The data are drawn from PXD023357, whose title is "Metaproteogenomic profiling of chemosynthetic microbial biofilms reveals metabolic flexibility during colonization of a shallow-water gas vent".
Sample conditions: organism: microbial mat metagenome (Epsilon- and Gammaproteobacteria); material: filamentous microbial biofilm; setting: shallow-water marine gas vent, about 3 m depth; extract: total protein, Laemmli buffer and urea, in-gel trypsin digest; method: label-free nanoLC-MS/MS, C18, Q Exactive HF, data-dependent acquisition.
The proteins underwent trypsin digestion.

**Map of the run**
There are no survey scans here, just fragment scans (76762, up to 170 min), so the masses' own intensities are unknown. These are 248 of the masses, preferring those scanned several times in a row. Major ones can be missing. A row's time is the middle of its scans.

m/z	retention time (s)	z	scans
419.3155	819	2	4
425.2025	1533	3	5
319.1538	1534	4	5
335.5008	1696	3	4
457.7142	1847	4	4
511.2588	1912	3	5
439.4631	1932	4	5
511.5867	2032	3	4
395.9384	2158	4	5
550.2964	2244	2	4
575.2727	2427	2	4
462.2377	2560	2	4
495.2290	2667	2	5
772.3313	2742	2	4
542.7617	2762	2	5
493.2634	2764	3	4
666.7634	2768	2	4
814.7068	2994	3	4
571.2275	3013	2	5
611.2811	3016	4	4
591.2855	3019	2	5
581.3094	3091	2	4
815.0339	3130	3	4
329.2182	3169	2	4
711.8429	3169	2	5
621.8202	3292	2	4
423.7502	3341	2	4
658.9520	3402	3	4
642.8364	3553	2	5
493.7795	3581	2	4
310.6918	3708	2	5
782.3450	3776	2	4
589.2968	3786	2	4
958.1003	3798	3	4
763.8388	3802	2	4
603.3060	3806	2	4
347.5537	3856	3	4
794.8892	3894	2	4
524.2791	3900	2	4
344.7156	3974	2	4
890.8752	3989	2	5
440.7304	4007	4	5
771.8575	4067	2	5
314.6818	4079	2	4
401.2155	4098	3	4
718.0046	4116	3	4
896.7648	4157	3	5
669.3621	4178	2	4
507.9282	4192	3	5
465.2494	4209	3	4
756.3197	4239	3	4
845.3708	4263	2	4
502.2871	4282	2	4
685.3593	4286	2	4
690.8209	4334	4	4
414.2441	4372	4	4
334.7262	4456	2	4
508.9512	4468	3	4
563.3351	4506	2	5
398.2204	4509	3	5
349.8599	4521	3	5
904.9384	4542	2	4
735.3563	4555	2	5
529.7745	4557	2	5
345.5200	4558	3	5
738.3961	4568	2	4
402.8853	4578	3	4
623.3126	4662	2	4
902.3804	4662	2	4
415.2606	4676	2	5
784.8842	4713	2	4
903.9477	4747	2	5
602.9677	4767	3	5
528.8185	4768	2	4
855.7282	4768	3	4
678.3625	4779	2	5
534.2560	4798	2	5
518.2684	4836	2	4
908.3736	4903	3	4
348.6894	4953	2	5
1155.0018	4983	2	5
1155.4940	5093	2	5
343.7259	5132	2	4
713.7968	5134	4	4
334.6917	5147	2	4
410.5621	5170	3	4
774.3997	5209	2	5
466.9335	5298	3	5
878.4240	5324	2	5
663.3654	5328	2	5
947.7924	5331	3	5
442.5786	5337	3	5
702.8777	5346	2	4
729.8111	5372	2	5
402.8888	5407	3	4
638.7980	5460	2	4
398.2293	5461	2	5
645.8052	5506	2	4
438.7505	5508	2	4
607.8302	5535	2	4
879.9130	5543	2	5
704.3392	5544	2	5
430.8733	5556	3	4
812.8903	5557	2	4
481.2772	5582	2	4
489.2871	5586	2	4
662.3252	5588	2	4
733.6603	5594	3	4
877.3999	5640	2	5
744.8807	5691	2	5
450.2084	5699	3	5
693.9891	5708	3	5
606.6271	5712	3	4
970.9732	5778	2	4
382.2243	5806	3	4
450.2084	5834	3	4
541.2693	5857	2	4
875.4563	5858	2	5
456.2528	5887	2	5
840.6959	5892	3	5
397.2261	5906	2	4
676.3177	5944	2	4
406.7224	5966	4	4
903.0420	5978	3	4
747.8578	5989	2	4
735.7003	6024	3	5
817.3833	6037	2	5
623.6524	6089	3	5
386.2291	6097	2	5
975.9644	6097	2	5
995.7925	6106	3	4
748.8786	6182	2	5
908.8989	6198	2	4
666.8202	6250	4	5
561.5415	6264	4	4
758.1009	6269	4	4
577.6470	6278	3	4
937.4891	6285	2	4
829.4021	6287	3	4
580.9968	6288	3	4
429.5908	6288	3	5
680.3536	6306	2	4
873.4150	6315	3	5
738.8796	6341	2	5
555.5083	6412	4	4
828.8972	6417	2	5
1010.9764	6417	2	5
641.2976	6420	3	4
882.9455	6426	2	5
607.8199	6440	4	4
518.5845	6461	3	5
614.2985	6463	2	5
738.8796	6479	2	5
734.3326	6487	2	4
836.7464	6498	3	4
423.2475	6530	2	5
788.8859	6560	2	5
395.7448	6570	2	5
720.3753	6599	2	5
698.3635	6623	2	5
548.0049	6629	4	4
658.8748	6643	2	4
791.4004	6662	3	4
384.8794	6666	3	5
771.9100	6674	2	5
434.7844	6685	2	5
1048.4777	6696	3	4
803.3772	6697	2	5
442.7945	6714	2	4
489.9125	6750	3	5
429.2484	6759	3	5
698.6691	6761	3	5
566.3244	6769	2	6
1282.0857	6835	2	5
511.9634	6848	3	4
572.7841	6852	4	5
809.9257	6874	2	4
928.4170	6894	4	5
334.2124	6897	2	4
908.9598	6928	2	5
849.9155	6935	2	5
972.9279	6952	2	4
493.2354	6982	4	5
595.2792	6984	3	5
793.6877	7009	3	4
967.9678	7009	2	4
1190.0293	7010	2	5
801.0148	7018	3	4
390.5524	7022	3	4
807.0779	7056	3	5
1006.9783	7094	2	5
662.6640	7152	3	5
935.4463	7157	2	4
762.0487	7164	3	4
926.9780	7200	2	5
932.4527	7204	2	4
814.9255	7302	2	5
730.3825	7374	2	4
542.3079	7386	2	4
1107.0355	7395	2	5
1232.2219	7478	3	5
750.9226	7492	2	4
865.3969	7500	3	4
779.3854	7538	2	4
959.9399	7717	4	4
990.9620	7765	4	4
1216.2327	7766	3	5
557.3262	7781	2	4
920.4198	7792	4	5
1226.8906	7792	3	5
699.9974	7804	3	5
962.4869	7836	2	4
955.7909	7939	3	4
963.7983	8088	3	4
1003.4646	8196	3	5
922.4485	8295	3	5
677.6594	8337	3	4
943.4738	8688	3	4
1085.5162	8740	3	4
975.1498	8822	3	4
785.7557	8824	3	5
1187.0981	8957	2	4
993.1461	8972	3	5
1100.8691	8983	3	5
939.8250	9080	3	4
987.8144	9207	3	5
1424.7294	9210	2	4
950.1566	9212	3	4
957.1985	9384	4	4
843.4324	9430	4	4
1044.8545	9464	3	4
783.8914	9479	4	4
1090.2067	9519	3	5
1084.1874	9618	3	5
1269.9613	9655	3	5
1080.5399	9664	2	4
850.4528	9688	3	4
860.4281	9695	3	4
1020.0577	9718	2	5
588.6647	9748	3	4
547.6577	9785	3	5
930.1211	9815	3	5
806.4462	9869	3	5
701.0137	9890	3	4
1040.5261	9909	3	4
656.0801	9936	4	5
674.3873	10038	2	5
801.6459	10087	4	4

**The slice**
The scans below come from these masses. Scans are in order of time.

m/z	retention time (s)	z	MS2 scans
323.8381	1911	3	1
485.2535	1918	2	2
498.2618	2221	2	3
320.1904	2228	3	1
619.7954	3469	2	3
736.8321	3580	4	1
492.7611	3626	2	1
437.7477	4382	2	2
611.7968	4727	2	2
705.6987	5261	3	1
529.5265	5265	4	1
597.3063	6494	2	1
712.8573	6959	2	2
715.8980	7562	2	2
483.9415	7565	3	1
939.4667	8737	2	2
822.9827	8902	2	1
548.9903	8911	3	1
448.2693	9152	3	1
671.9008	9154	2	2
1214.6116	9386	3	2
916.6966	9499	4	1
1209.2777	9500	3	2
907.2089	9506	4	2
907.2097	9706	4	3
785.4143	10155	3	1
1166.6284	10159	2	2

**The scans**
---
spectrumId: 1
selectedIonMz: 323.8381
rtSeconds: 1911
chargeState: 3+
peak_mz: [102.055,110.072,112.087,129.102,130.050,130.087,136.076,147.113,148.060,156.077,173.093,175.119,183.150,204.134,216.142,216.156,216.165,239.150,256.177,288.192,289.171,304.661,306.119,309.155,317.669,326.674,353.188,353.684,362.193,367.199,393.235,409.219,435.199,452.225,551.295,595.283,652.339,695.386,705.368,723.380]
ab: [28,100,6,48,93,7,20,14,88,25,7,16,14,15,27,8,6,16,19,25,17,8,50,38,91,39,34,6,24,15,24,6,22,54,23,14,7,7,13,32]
Fragment annotation:
ion	m/z
y(1) +E	148.060
b(4)	452.225
b(5) +V	551.295
b(6) +T	652.339
b(6)++	326.674
b(7) +A	723.380
b(7)++	362.193
y(1)-H2O	130.050
b(4)-NH3	435.199
b(6)-H2O++	317.669
b(7)-H2O	705.368
b(7)-H2O++	353.188
a(7)	695.386
internal TA	173.093
internal HVTA	409.219
imm(E)	102.055
imm(H)	110.072
Top candidate: KGEHVTAVE
Confidence: 0.99
Also possible: nothing close

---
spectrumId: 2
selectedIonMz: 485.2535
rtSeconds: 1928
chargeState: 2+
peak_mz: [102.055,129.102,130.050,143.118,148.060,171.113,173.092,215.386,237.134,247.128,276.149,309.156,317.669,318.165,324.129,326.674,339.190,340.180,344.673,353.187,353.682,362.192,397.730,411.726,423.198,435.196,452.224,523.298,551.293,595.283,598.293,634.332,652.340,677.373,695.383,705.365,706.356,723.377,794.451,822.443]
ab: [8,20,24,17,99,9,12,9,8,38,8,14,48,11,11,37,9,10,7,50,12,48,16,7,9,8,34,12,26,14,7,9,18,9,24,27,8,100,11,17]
The same neutral mass as scan 1, in a different charge state and at about the same time. Recurring here: scan 1's b(4), b(5), b(6), b(6)++, b(7), b(7)++ and y(1).
Fragment annotation:
ion	m/z
y(1) +E	148.060
y(2) +V	247.128
y(3) +A	318.165
b(4)	452.224
b(5) +V	551.293
b(5)++	276.149
b(6) +T	652.340
b(6)++	326.674
b(7) +A	723.377
b(7)++	362.192
b(8) +V	822.443
b(8)++	411.726
y(1)-H2O	130.050
b(4)-NH3	435.196
b(6)-H2O	634.332
b(6)-H2O++	317.669
b(7)-H2O	705.365
b(7)-NH3	706.356
b(7)-H2O++	353.187
b(7)-NH3++	353.682
a(5)	523.298
a(7)	695.383
a(8)	794.451
internal AV-CO	143.118
internal AV	171.113
internal TA	173.092
internal HV	237.134
internal GEH	324.129
internal GEHV	423.198
imm(E)	102.055
Top candidate: KGEHVTAVE
Confidence: 0.99
Also possible: nothing close

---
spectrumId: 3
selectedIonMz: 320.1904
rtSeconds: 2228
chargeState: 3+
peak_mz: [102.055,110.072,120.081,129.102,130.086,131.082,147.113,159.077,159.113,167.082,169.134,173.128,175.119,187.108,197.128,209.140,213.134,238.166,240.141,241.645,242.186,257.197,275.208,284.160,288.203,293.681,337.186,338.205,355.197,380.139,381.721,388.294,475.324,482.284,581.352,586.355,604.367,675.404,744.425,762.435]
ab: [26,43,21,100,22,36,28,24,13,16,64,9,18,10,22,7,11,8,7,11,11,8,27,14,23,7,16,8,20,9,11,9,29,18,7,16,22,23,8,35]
Fragment annotation:
ion	m/z
y(1) +K	147.113
y(2) +K	275.208
y(3) +L	388.294
y(4) +S	475.324
y(4)++	238.166
y(5) +E	604.367
y(6) +A	675.404
y(6)++	338.205
b(2) +[Acetyl]-QL	284.160
b(3) +A	355.197
y(1)-H2O	129.102
y(1)-NH3	130.086
y(2)-H2O	257.197
y(5)-H2O	586.355
y(5)-H2O++	293.681
b(3)-H2O	337.186
imm(E)	102.055
Top candidate: [Acetyl]-QLAESLKK
Confidence: 0.65
Also possible: PVTADSLKK, probability 0.35

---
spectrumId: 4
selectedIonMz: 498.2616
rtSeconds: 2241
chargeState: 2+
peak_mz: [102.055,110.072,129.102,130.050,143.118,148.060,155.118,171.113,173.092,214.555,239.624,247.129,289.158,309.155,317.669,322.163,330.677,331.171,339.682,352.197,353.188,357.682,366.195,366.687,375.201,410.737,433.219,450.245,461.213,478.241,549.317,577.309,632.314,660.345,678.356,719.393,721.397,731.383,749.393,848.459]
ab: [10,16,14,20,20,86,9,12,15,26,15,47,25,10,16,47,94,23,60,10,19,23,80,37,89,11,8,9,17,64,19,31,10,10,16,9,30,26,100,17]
Relative to scan 1, this peptide measures about 26.02 Da heavier. The peaks in common include that scan's y(1). Shifted by that mass, divided by the ion's charge: scan 1's b(4) to 478.241, b(5) to 577.309, b(6) to 678.356, b(6)++ to 339.682, b(7) to 749.393.
Fragment annotation:
ion	m/z
y(1) +E	148.060
y(2) +V	247.129
b(1) +[Delta:H(2)C(2)]-K	155.118
b(4) +GEH	478.241
b(4)++	239.624
b(5) +V	577.309
b(5)++	289.158
b(6) +T	678.356
b(6)++	339.682
b(7) +A	749.393
b(7)++	375.201
b(8) +V	848.459
y(1)-H2O	130.050
b(4)-NH3	461.213
b(6)-H2O	660.345
b(6)-H2O++	330.677
b(6)-NH3++	331.171
b(7)-H2O	731.383
b(7)-H2O++	366.195
b(7)-NH3++	366.687
a(4)	450.245
a(5)	549.317
a(7)	721.397
internal AV-CO	143.118
internal AV	171.113
internal TA	173.092
imm(E)	102.055
imm(H)	110.072
Top candidate: [Delta:H(2)C(2)]-KGEHVTAVE
Confidence: 0.85
Also possible: nothing close

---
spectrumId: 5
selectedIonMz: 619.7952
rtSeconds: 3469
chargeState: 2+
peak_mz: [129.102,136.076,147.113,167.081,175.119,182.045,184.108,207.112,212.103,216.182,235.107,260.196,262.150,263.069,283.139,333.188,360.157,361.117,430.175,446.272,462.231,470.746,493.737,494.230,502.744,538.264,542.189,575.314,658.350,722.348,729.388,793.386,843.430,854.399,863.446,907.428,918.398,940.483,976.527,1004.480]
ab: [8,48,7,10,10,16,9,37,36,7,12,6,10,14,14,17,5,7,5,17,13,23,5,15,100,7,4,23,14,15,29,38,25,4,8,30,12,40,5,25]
Fragment annotation:
ion	m/z
y(1) +R	175.119
y(2) +S	262.150
y(3) +A	333.188
y(4) +L	446.272
y(5) +E	575.314
y(6) +M[Oxidation]	722.348
y(7) +A	793.386
y(8) +N	907.428
y(9) +P	1004.480
y(9)++	502.744
y(10)++ +A	538.264
b(2) +YA	235.107
y(6)-CH4SO	658.350
y(7)-CH4SO	729.388
y(8)-CH4SO	843.430
y(9)-CH4SO	940.483
y(9)-CH4SO++	470.746
y(9)-H2O++	493.737
y(9)-NH3++	494.230
a(2)	207.112
internal PN-CO	184.108
internal PN	212.103
internal APN	283.139
internal PNAM[Oxidation]	430.175
imm(Y)	136.076
Top candidate: YAPNAM[Oxidation]ELASR
Confidence: 0.99
Also possible: nothing close

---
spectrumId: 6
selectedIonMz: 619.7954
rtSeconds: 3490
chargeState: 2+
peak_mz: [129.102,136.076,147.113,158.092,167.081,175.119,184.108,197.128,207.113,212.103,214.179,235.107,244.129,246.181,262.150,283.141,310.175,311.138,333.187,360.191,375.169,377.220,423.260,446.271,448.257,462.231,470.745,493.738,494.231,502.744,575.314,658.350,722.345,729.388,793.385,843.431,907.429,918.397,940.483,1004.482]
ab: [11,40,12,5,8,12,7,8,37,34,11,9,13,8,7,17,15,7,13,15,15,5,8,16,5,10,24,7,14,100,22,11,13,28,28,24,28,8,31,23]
The same precursor as scan 5 and at about the same time. The peaks in common include that scan's y(3), y(4), y(5), y(6), y(7), y(8), y(9) and y(9)++.
Fragment annotation:
ion	m/z
y(1) +R	175.119
y(2) +S	262.150
y(3) +A	333.187
y(4) +L	446.271
y(5) +E	575.314
y(6) +M[Oxidation]	722.345
y(7) +A	793.385
y(8) +N	907.429
y(9) +P	1004.482
y(9)++	502.744
b(2) +YA	235.107
y(1)-NH3	158.092
y(6)-CH4SO	658.350
y(7)-CH4SO	729.388
y(8)-CH4SO	843.431
y(9)-CH4SO	940.483
y(9)-CH4SO++	470.745
y(9)-H2O++	493.738
y(9)-NH3++	494.231
a(2)	207.113
internal PN-CO	184.108
internal PN	212.103
internal APN	283.141
imm(Y)	136.076
Top candidate: YAPNAM[Oxidation]ELASR
Confidence: 0.99
Also possible: nothing close

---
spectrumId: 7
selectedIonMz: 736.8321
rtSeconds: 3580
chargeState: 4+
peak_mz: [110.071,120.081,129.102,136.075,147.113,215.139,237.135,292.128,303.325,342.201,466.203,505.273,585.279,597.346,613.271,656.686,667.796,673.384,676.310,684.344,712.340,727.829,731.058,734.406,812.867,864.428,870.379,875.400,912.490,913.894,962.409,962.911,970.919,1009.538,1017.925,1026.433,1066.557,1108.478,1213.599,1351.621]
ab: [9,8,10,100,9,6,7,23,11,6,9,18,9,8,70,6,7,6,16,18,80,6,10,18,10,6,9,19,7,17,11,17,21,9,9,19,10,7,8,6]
Fragment annotation:
ion	m/z
y(1) +K	147.113
y(5)	597.346
y(6) +H	734.406
y(11)	1351.621
y(11)++	676.310
y(13)++ +C[Carbamidomethyl]I	812.867
y(14)++ +D	870.379
y(15)++ +S	913.894
y(16)++ +N	970.919
b(2) +HV	237.135
b(5) +DGG	466.203
b(6) +F	613.271
b(7) +V	712.340
b(8) +Y	875.400
y(1)-H2O	129.102
y(11)-NH3++	667.796
y(16)-NH3++	962.409
y(17)-NH3++	1026.433
a(6)	585.279
a(7)	684.344
internal YQ	292.128
imm(H)	110.071
imm(F)	120.081
imm(Y)	136.075
y(16)-NH3++ isotope	962.911
Top candidate: HVDGGFVYQNSDC[Carbamidomethyl]IC[Carbamidomethyl]DNEVHNAHKK picked at isotope +1
Confidence: 0.98
Also possible: nothing close

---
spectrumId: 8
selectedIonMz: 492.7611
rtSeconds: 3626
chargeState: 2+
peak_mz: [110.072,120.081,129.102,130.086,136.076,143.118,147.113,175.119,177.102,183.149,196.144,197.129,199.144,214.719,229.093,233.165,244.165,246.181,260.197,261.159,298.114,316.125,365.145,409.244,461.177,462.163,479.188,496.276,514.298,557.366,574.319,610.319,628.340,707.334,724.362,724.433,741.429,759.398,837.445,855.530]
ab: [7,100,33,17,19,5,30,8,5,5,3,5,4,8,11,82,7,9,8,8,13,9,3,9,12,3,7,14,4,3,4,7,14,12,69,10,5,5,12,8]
Fragment annotation:
ion	m/z
y(1) +K	147.113
y(2) +V	246.181
y(3) +Y	409.244
y(4) +S	496.276
y(5) +N	610.319
y(6) +N	724.362
y(7) +I	837.445
b(2) +FI	261.159
y(1)-H2O	129.102
y(1)-NH3	130.086
y(6)-NH3	707.334
a(2)	233.165
internal NN	229.093
internal NNS-H2O	298.114
internal NNS	316.125
internal NSY	365.145
internal NNSY	479.188
imm(F)	120.081
imm(Y)	136.076
Top candidate: FINNSYVK
Confidence: 0.99
Also possible: nothing close

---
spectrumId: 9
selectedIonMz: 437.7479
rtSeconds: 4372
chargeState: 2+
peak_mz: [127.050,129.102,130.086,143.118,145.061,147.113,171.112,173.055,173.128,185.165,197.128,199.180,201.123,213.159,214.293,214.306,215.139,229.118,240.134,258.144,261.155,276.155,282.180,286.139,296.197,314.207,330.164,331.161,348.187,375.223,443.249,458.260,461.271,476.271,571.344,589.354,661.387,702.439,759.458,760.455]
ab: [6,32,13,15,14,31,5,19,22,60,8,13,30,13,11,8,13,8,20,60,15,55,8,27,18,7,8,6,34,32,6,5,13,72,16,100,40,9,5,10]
Fragment annotation:
ion	m/z
y(1) +K	147.113
y(2) +E	276.155
y(3) +V	375.223
y(4) +T	476.271
y(5) +L	589.354
y(6) +L	702.439
y(7) +G	759.458
b(2) +DG	173.055
b(3) +L	286.139
y(1)-H2O	129.102
y(1)-NH3	130.086
y(4)-H2O	458.260
y(5)-H2O	571.344
a(2)	145.061
a(3)	258.144
internal GL-CO	143.118
internal GL	171.112
internal TV-CO	173.128
internal LT-H2O	197.128
internal TV	201.123
internal LT	215.139
internal VE	229.118
internal LTV-H2O	296.197
internal LTV	314.207
internal TVE	330.164
internal LTVE	443.249
Top candidate: DGLLTVEK
Confidence: 0.99
Also possible: nothing close

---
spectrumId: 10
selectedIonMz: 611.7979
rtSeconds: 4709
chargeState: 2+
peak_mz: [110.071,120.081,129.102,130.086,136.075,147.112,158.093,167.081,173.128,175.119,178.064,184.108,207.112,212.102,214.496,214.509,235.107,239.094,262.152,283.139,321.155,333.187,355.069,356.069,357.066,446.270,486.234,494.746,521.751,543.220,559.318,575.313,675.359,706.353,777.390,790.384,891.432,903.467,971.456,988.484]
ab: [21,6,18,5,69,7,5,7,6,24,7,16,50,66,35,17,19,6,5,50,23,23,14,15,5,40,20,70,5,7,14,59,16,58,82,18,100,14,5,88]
Compared with scan 5, the neutral mass is about 15.99 Da lighter. Shared peaks include scan 5's b(2), y(1), y(2), y(3), y(4) and y(5). Shifted by that mass, divided by the ion's charge: scan 5's y(6) to 706.353, y(7) to 777.390, y(8) to 891.432, y(9) to 988.484, y(9)++ to 494.746.
Fragment annotation:
ion	m/z
y(1) +R	175.119
y(2) +S	262.152
y(3) +A	333.187
y(4) +L	446.270
y(5) +E	575.313
y(6) +M	706.353
y(7) +A	777.390
y(8) +N	891.432
y(9) +P	988.484
y(9)++	494.746
b(2) +YA	235.107
y(1)-NH3	158.093
y(9)-NH3	971.456
y(9)-NH3++	486.234
y(10)-NH3++	521.751
a(2)	207.112
internal PN-CO	184.108
internal PN	212.102
internal APN	283.139
internal PNAME	543.220
imm(Y)	136.075
Top candidate: YAPNAMELASR
Confidence: 0.99
Also possible: nothing close

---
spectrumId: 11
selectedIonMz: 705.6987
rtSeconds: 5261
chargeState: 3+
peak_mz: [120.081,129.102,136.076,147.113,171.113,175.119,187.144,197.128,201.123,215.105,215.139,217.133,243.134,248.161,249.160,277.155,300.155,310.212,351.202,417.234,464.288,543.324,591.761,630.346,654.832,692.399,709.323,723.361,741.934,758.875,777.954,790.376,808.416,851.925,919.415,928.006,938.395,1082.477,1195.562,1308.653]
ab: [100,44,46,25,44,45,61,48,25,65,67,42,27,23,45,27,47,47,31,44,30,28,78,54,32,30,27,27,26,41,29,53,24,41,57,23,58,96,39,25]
Fragment annotation:
ion	m/z
y(1) +R	175.119
y(11)	1308.653
y(11)++	654.832
y(12)++ +H	723.361
y(13)++ +A	758.875
y(15)++ +SV	851.925
b(2) +LG	171.113
b(3) +E	300.155
imm(Y)	136.076
Top candidate: LGEISVAHN[Deamidated]GNLTNKYEVR
Confidence: 0.55
Also possible: LGEISVAHNGNLTN[Deamidated]KYEVR, probability 0.15; LGEISVAHNGN[Deamidated]LTNKYEVR, probability 0.10

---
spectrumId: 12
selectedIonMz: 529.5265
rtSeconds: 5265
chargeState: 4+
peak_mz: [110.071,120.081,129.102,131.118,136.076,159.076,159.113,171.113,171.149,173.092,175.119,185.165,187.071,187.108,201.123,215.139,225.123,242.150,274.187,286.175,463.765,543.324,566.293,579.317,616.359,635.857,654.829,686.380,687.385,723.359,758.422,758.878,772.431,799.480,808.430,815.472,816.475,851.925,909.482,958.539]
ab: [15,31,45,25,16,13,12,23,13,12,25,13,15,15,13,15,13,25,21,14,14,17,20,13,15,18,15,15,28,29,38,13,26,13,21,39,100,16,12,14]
Fragment annotation:
ion	m/z
y(1) +R	175.119
y(2) +V	274.187
y(4) +YE	566.293
y(6) +NK	808.430
y(7) +T	909.482
y(11)++	654.829
y(12)++ +H	723.359
y(13)++ +A	758.878
y(15)++ +SV	851.925
b(2) +LG	171.113
imm(H)	110.071
imm(Y)	136.076
Top candidate: LGEISVAHN[Deamidated]GNLTNKYEVR
Confidence: 0.80
Also possible: LGEISVAHNGN[Deamidated]LTNKYEVR, probability 0.15

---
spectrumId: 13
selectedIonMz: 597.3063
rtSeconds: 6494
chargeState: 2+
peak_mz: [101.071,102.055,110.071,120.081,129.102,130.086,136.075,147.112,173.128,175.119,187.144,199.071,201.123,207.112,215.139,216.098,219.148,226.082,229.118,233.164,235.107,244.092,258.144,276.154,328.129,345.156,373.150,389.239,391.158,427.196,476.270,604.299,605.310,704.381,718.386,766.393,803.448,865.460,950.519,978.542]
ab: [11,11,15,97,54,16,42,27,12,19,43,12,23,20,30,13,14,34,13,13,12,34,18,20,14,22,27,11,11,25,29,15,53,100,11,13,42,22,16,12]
Fragment annotation:
ion	m/z
y(1) +K	147.112
y(2) +E	276.154
y(3) +L	389.239
y(4) +S	476.270
y(5) +E	605.310
y(6) +V	704.381
y(7) +V	803.448
y(8) +F	950.519
b(2) +EN	244.092
b(3) +F	391.158
y(1)-H2O	129.102
y(1)-NH3	130.086
y(2)-H2O	258.144
b(2)-H2O	226.082
b(3)-H2O	373.150
a(1)	102.055
a(2)	216.098
internal SL-CO	173.128
internal SL	201.123
internal VE	229.118
imm(F)	120.081
Top candidate: ENFVVESLEK
Confidence: 0.99
Also possible: nothing close

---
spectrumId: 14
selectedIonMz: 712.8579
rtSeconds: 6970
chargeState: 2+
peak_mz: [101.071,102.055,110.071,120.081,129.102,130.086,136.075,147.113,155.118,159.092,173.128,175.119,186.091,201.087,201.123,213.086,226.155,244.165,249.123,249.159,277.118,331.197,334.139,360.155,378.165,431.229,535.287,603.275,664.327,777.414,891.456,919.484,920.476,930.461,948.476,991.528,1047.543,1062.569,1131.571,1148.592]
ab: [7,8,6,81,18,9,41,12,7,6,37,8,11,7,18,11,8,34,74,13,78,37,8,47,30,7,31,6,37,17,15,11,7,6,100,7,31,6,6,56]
Fragment annotation:
ion	m/z
y(1) +K	147.113
y(2) +P	244.165
y(3) +S	331.197
y(5) +GF	535.287
y(6) +E	664.327
y(7) +I	777.414
y(8) +N	891.456
y(9) +G	948.476
y(10) +V	1047.543
y(11) +T	1148.592
b(2) +FE	277.118
b(3) +T	378.165
y(1)-H2O	129.102
y(1)-NH3	130.086
y(2)-H2O	226.155
y(9)-H2O	930.461
y(11)-NH3	1131.571
b(3)-H2O	360.155
a(2)	249.123
internal TV-CO	173.128
internal TV	201.123
internal EGF	334.139
imm(E)	102.055
imm(F)	120.081
Top candidate: FETVGNIEGFSPK
Confidence: 0.99
Also possible: nothing close

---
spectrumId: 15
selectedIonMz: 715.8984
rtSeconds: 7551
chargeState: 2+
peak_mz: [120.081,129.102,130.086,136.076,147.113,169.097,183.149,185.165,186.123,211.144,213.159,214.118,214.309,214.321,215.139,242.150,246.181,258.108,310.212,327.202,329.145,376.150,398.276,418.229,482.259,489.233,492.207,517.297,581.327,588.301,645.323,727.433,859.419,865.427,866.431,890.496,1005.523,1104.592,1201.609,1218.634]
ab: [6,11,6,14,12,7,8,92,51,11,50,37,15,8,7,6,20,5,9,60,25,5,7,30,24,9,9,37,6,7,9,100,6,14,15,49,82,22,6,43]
Fragment annotation:
ion	m/z
y(1) +K	147.113
y(2) +V	246.181
y(4) +GD	418.229
y(5) +V	517.297
y(7) +PI	727.433
y(8) +Y	890.496
y(9) +D	1005.523
y(10) +V	1104.592
y(11) +N	1218.634
b(2) +LV	213.159
b(3) +N	327.202
y(1)-H2O	129.102
y(1)-NH3	130.086
y(11)-NH3	1201.609
a(2)	185.165
internal PI-CO	183.149
internal VN-CO	186.123
internal PI	211.144
internal VN	214.118
internal PIV	310.212
internal NVD	329.145
internal DYP	376.150
internal PIVGD	482.259
internal DYPI	489.233
internal NVDY	492.207
internal PIVGDV	581.327
imm(Y)	136.076
Top candidate: LVNVDYPIVGDVK
Confidence: 0.99
Also possible: nothing close

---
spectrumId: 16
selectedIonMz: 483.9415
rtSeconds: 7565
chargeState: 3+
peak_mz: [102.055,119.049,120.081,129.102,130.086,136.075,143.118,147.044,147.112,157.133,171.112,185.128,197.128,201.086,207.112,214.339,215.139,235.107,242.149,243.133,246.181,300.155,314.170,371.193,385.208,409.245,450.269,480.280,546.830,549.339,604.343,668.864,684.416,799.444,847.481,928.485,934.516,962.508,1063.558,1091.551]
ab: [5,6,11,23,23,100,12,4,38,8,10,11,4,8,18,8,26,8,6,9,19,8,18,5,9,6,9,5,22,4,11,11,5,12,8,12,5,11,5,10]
Fragment annotation:
ion	m/z
y(1) +K	147.112
y(2) +V	246.181
y(3) +Y	409.245
y(4) +A	480.280
y(9)++	546.830
y(10)++ +D	604.343
y(11)++ +E	668.864
b(2) +LE	243.133
y(1)-H2O	129.102
y(1)-NH3	130.086
a(2)	215.139
internal IA-CO	157.133
internal IA	185.128
internal AY-CO	207.112
internal AY	235.107
imm(E)	102.055
imm(F)	120.081
imm(Y)	136.075
Top candidate: LEDVRFPIAYVK
Confidence: 0.99
Also possible: nothing close

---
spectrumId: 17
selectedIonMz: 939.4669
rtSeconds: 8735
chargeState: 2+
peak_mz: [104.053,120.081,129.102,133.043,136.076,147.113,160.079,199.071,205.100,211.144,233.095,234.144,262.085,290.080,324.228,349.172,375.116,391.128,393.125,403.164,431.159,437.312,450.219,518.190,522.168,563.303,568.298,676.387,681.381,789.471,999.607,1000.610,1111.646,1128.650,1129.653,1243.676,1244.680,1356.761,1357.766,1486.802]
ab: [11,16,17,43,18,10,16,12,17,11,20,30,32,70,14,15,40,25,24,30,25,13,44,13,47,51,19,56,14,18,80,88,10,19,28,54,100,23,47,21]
Fragment annotation: no assignments
Top candidate: none found

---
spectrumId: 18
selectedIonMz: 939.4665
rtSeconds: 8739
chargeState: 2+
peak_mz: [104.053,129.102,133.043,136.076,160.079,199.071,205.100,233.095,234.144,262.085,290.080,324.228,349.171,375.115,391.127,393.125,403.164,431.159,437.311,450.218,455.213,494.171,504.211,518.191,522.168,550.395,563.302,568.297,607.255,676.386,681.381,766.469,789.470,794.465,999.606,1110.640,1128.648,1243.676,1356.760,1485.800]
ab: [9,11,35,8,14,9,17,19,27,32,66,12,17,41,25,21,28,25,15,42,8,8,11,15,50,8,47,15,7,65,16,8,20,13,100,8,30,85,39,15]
Fragment annotation: no assignments
Top candidate: not identified

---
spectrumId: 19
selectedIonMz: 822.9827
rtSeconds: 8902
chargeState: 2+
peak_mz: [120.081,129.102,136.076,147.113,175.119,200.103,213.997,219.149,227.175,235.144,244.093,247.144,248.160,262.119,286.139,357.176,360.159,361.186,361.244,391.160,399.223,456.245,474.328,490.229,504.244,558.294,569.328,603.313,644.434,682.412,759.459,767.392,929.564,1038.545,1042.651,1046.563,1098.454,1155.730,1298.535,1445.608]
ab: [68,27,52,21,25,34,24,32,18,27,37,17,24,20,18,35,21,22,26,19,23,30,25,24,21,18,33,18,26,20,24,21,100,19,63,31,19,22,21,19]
Fragment annotation:
ion	m/z
y(1) +K	147.113
y(2) +T	248.160
y(3) +I	361.244
y(4) +I	474.328
y(6) +GI	644.434
y(7) +D	759.459
y(9) +GI	929.564
y(10) +I	1042.651
y(11) +L	1155.730
b(2) +VF	247.144
b(3) +N	361.186
b(4) +E	490.229
b(5) +L	603.313
y(1)-H2O	129.102
a(2)	219.149
internal LI	227.175
internal NE	244.093
internal FN	262.119
internal GID	286.139
internal NEL	357.176
internal FNE	391.160
internal IGID	399.223
internal FNEL	504.244
imm(F)	120.081
Top candidate: VFNELIGIDGIIITK
Confidence: 0.99
Also possible: nothing close

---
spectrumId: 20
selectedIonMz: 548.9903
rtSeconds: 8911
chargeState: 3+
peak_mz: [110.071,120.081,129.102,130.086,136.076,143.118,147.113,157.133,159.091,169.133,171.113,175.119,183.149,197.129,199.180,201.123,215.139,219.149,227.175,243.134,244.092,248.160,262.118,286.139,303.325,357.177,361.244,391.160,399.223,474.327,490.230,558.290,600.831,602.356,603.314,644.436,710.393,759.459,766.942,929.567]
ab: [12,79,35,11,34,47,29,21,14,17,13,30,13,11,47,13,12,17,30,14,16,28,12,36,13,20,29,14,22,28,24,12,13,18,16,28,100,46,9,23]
The same neutral mass as scan 19, at another charge and at about the same time. Recurring here: that scan's b(5), y(1), y(2), y(3), y(4), y(6), y(7) and y(9).
Fragment annotation:
ion	m/z
y(1) +K	147.113
y(2) +T	248.160
y(3) +I	361.244
y(4) +I	474.327
y(6) +GI	644.436
y(7) +D	759.459
y(9) +GI	929.567
b(4)	490.230
b(5) +L	603.314
y(1)-H2O	129.102
y(1)-NH3	130.086
a(2)	219.149
internal GID	286.139
internal NEL	357.177
internal FNE	391.160
internal IGID	399.223
imm(F)	120.081
Top candidate: VFNELIGIDGIIITK
Confidence: 0.99
Also possible: nothing close

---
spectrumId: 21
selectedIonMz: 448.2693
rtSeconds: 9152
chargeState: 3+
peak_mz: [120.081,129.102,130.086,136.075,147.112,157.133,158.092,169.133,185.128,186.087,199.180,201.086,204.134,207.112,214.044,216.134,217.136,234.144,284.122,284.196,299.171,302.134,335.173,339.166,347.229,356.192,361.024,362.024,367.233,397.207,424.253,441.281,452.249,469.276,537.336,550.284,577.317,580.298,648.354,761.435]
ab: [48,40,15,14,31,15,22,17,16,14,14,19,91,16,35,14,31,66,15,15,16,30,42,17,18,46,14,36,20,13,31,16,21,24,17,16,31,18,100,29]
Fragment annotation:
ion	m/z
y(1) +K	147.112
y(2) +S	234.144
y(3) +I	347.229
y(5) +ET	577.317
y(6) +A	648.354
y(7) +I	761.435
b(2) +NA	186.087
b(3) +L	299.171
b(4) +G	356.192
b(5) +L	469.276
y(1)-H2O	129.102
y(1)-NH3	130.086
y(2)-H2O	216.134
b(4)-NH3	339.166
b(5)-NH3	452.249
a(2)	158.092
a(5)	441.281
internal AL-CO	157.133
internal AL	185.128
internal AE	201.086
internal AET-H2O	284.122
internal LGL	284.196
internal AET	302.134
Top candidate: NALGLLIAETISK
Confidence: 0.99
Also possible: nothing close

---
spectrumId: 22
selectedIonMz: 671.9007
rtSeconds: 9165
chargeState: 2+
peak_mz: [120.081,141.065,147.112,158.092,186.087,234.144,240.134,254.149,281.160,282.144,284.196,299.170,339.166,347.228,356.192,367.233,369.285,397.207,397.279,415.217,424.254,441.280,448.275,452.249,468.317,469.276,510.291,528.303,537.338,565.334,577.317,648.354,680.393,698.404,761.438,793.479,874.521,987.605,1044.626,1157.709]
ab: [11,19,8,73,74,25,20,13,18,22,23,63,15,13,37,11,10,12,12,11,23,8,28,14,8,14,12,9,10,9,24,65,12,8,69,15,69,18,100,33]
The same neutral mass as scan 21, in a different charge state and at about the same time. Shared peaks include that scan's b(4), b(5), y(1), y(2), y(3), y(5), y(6) and y(7).
Fragment annotation:
ion	m/z
y(1) +K	147.112
y(2) +S	234.144
y(3) +I	347.228
y(4) +T	448.275
y(5) +E	577.317
y(6) +A	648.354
y(7) +I	761.438
y(8) +L	874.521
y(9) +L	987.605
y(10) +G	1044.626
y(11) +L	1157.709
b(2) +NA	186.087
b(3) +L	299.170
b(4) +G	356.192
b(5) +L	469.276
b(3)-H2O	281.160
b(3)-NH3	282.144
b(4)-NH3	339.166
b(5)-NH3	452.249
b(6)-NH3	565.334
a(2)	158.092
a(5)	441.280
internal LGL	284.196
internal LGLL	397.279
internal IAET	415.217
Top candidate: NALGLLIAETISK
Confidence: 0.99
Also possible: nothing close

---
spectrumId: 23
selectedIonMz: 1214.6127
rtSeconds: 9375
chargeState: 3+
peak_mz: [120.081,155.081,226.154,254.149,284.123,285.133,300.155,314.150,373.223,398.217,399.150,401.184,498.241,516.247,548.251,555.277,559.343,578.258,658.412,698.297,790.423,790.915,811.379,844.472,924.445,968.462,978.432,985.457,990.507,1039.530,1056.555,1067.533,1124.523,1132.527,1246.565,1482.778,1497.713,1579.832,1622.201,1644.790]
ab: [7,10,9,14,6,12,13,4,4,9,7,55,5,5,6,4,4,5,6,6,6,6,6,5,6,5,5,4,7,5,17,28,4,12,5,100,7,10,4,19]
Fragment annotation:
ion	m/z
y(5)	559.343
y(6) +V	658.412
y(8) +AD	844.472
y(10) +PD	1056.555
b(3) +DAI	300.155
b(9)	968.462
b(10) +V	1067.533
b(14)	1497.713
y(10)-NH3	1039.530
internal PGV	254.149
internal PEG	284.123
internal PDAD	399.150
internal PGVM[Oxidation]	401.184
internal PDKDV	555.277
imm(F)	120.081
Top candidate: DAIVNPDKDVPEGFYPGVM[Oxidation]PPFALPDADVAELVK
Confidence: 0.60
Also possible: nothing close

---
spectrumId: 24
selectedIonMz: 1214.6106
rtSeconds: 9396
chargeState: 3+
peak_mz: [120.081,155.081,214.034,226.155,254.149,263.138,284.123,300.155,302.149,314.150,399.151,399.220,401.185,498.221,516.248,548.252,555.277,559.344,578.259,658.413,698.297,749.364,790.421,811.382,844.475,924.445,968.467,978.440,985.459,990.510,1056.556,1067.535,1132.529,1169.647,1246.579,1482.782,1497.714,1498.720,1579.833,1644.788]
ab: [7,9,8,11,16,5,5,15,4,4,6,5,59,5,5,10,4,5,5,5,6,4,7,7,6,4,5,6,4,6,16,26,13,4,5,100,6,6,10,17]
Fragment annotation:
ion	m/z
y(5)	559.344
y(6) +V	658.413
y(8) +AD	844.475
y(10) +PD	1056.556
y(11) +L	1169.647
b(3) +DAI	300.155
b(4) +V	399.220
b(9)	968.467
b(10) +V	1067.535
b(14)	1497.714
b(14)++	749.364
internal PGV	254.149
internal PEG	284.123
internal PDAD	399.151
internal PGVM[Oxidation]	401.185
internal PDADV	498.221
internal PDKDV	555.277
imm(F)	120.081
b(14) isotope	1498.720
Top candidate: DAIVNPDKDVPEGFYPGVM[Oxidation]PPFALPDADVAELVK
Confidence: 0.90
Also possible: nothing close

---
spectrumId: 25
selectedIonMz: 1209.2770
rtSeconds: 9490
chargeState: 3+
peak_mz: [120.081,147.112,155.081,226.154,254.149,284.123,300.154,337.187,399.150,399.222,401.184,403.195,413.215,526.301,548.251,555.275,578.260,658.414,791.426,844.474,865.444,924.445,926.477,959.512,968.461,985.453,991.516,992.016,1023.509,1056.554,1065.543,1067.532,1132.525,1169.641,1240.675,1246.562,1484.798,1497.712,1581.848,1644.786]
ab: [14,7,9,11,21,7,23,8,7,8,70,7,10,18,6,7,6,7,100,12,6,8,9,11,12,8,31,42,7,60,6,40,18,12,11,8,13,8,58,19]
Against scan 24, the neutral mass is about 16.00 Da lighter. Recurring here: scan 24's b(4), b(9), b(10), b(14), y(6), y(8), y(10) and y(11).
Fragment annotation:
ion	m/z
y(1) +K	147.112
y(6)	658.414
y(8) +AD	844.474
y(10) +PD	1056.554
y(11) +L	1169.641
y(12) +A	1240.675
y(14) +PF	1484.798
y(15) +P	1581.848
y(15)++	791.426
b(3) +DAI	300.154
b(4) +V	399.222
b(9)	968.461
b(10) +V	1067.532
b(14)	1497.712
y(18)-NH3++	926.477
internal PG	155.081
internal PGV	254.149
internal PEG	284.123
internal PDAD	399.150
internal PPFA	413.215
internal PPFAL	526.301
internal PDKDV	555.275
imm(F)	120.081
Top candidate: DAIVNPDKDVPEGFYPGVMPPFALPDADVAELVK
Confidence: 0.90
Also possible: nothing close

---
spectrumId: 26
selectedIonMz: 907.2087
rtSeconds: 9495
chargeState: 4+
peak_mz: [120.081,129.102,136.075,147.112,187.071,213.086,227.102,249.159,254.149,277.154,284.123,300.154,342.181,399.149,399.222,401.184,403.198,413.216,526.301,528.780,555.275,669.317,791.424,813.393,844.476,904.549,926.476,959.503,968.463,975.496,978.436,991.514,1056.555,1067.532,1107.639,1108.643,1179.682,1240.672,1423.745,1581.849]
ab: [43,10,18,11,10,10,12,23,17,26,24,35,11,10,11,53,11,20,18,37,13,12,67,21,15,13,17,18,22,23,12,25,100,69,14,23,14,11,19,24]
The same neutral mass as scan 25, in a different charge state and at about the same time. Recurring here: scan 25's b(9), b(10), y(1), y(8), y(10), y(12), y(15) and y(15)++.
Fragment annotation:
ion	m/z
y(1) +K	147.112
y(8)	844.476
y(9) +D	959.503
y(10) +P	1056.555
y(10)++	528.780
y(12) +AL	1240.672
y(15) +PPF	1581.849
y(15)++	791.424
b(2) +DA	187.071
b(3) +I	300.154
b(4) +V	399.222
b(9)	968.463
b(10) +V	1067.532
y(1)-H2O	129.102
y(18)-NH3++	926.476
internal PD	213.086
internal PE	227.102
internal PGV	254.149
internal PEG	284.123
internal PPF	342.181
internal PDAD	399.149
internal PPFA	413.216
internal PPFAL	526.301
internal PDKDV	555.275
imm(F)	120.081
imm(Y)	136.075
Top candidate: DAIVNPDKDVPEGFYPGVMPPFALPDADVAELVK
Confidence: 0.90
Also possible: nothing close

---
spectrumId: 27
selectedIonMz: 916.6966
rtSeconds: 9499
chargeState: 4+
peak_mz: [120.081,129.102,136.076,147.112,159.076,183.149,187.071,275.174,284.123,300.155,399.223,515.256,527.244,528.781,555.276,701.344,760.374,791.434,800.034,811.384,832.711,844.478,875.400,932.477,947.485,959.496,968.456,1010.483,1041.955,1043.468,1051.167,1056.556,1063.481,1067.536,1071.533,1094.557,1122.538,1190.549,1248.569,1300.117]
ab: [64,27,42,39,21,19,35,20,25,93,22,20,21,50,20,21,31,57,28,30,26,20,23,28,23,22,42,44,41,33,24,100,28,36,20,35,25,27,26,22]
Fragment annotation:
ion	m/z
y(1) +K	147.112
y(8)	844.478
y(9) +D	959.496
y(10) +P	1056.556
y(10)++	528.781
y(15)++	791.434
y(29)+++	1051.167
b(2) +DA	187.071
b(3) +I	300.155
b(4) +V	399.223
b(9)	968.456
b(10) +V	1067.536
b(19)++	1041.955
y(1)-H2O	129.102
a(2)	159.076
internal PDA	284.123
internal PDKDV	555.276
imm(F)	120.081
imm(Y)	136.076
Top candidate: DAIVNPDKDVPEGFYPGVMPPFALPDADVAELVK with a calcium ion in place of two protons (+37.947 Da); the site is not settled
Confidence: 0.40
Also possible: nothing close

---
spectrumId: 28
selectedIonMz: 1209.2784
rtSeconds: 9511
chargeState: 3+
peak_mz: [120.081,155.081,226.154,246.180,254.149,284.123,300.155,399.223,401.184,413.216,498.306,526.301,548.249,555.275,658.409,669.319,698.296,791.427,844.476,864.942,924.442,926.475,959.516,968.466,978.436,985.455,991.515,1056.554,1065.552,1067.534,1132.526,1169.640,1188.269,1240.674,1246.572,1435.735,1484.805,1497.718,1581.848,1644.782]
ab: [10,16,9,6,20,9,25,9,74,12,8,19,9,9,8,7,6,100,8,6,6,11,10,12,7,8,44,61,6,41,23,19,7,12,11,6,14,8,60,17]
The same precursor as scan 25 and at about the same time. Shared peaks include that scan's y(6), y(8), y(10), y(11), y(12), y(14), y(15) and y(15)++.
Fragment annotation:
ion	m/z
y(2) +VK	246.180
y(6)	658.409
y(8) +AD	844.476
y(10) +PD	1056.554
y(11) +L	1169.640
y(12) +A	1240.674
y(14) +PF	1484.805
y(15) +P	1581.848
y(15)++	791.427
b(3) +DAI	300.155
b(4) +V	399.223
b(9)	968.466
b(10) +V	1067.534
b(14)	1497.718
y(18)-NH3++	926.475
internal PG	155.081
internal PGV	254.149
internal PEG	284.123
internal PPFA	413.216
internal PPFAL	526.301
internal PDKDV	555.275
imm(F)	120.081
Top candidate: DAIVNPDKDVPEGFYPGVMPPFALPDADVAELVK
Confidence: 0.90
Also possible: nothing close

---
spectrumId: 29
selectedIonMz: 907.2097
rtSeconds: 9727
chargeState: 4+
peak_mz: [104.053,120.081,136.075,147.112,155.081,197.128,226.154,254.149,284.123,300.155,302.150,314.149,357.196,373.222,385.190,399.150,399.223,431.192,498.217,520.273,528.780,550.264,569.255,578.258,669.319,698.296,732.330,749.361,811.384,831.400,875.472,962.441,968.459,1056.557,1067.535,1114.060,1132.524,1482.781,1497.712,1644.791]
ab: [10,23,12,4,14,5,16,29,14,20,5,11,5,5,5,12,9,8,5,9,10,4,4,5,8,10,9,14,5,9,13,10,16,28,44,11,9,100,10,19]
Same neutral mass as scan 25, in a different charge state, but 4 min later. The peaks in common include scan 25's b(3), b(4), b(9), b(10), b(14), y(1) and y(10).
Fragment annotation:
ion	m/z
y(1) +K	147.112
y(10)	1056.557
y(10)++	528.780
b(3) +DAI	300.155
b(4) +V	399.223
b(9)	968.459
b(10) +V	1067.535
b(14)	1497.712
b(14)++	749.361
y(10)-NH3++	520.273
internal PGV	254.149
internal PEG	284.123
internal PGVM	385.190
internal PDAD	399.150
internal PEGF	431.192
internal PDADV	498.217
internal PDADVA	569.255
imm(M)	104.053
imm(F)	120.081
imm(Y)	136.075
Top candidate: DAIVNPDKDVPEGFYPGVMPPFALPDADVAELVK
Confidence: 0.60
Also possible: nothing close

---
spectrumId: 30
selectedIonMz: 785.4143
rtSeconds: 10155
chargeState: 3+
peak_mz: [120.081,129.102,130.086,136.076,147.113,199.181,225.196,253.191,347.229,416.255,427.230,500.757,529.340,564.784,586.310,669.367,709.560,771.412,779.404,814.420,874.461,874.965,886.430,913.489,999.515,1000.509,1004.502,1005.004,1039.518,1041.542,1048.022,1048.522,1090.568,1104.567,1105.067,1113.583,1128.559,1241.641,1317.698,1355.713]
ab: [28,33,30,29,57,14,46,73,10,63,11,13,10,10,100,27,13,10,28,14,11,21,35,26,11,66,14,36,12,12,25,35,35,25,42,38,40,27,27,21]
Fragment annotation:
ion	m/z
y(1) +K	147.113
y(3) +SL	347.229
y(8)	886.430
y(9) +I	999.515
y(10) +E	1128.559
y(10)++	564.784
y(11) +I	1241.641
b(6)	669.367
b(9) +TTE	1000.509
b(9)++	500.757
b(10) +L	1113.583
b(12) +IE	1355.713
b(18)++	1004.502
b(19)++ +S	1048.022
b(20)++ +L	1104.567
y(1)-H2O	129.102
y(1)-NH3	130.086
b(8)-H2O++	427.230
b(19)-NH3++	1039.518
precursor-H2O+++	779.404
b(19)++ isotope	1048.522
b(20)++ isotope	1105.067
Top candidate: ARQEAITTELIEIISGMESLK with a sodium ion in place of a proton (+21.982 Da); the site is not settled
Confidence: 0.40
Also possible: nothing close

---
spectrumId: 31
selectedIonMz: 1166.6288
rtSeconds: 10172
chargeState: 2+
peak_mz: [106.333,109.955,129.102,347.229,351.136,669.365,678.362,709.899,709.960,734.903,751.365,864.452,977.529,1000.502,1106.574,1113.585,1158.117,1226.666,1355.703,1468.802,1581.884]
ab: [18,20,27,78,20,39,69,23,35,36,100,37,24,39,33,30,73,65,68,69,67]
Fragment annotation:
ion	m/z
y(3) +SLK	347.229
y(7)	751.365
y(8) +I	864.452
y(9) +I	977.529
y(10) +E	1106.574
b(6)	669.365
b(9) +TTE	1000.502
b(10) +L	1113.585
b(11) +I	1226.666
b(12) +E	1355.703
b(12)++	678.362
b(13) +I	1468.802
b(13)++	734.903
b(14) +I	1581.884
y(1)-H2O	129.102
precursor-NH3++	1158.117
Top candidate: ARQEAITTELIEIISGMESLK
Confidence: 0.90
Also possible: nothing close

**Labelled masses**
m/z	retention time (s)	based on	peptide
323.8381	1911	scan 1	KGEHVTAVE
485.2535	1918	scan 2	KGEHVTAVE
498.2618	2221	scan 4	[Delta:H(2)C(2)]-KGEHVTAVE
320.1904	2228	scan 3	[Acetyl]-QLAESLKK (uncertain)
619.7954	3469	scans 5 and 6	YAPNAM[Oxidation]ELASR
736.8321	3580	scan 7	HVDGGFVYQNSDC[Carbamidomethyl]IC[Carbamidomethyl]DNEVHNAHKK picked at isotope +1
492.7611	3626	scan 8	FINNSYVK
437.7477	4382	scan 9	DGLLTVEK
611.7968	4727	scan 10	YAPNAMELASR
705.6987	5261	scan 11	LGEISVAHN[Deamidated]GNLTNKYEVR (uncertain)
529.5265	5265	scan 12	LGEISVAHN[Deamidated]GNLTNKYEVR (site uncertain)
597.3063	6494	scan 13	ENFVVESLEK
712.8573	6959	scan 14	FETVGNIEGFSPK
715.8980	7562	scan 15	LVNVDYPIVGDVK
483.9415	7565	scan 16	LEDVRFPIAYVK
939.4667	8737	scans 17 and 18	unassigned
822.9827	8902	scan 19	VFNELIGIDGIIITK
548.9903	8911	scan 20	VFNELIGIDGIIITK
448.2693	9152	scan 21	NALGLLIAETISK
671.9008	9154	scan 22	NALGLLIAETISK
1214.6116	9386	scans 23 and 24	DAIVNPDKDVPEGFYPGVM[Oxidation]PPFALPDADVAELVK
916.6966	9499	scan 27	DAIVNPDKDVPEGFYPGVMPPFALPDADVAELVK and a calcium ion in place of two protons (+37.947 Da), position not fixed by the fragments (only a guess)
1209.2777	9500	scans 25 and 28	DAIVNPDKDVPEGFYPGVMPPFALPDADVAELVK
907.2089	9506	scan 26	DAIVNPDKDVPEGFYPGVMPPFALPDADVAELVK
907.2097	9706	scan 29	DAIVNPDKDVPEGFYPGVMPPFALPDADVAELVK (uncertain)
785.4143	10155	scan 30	ARQEAITTELIEIISGMESLK with a sodium ion in place of a proton (+21.982 Da); the site is not settled (only a guess)
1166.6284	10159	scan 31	ARQEAITTELIEIISGMESLK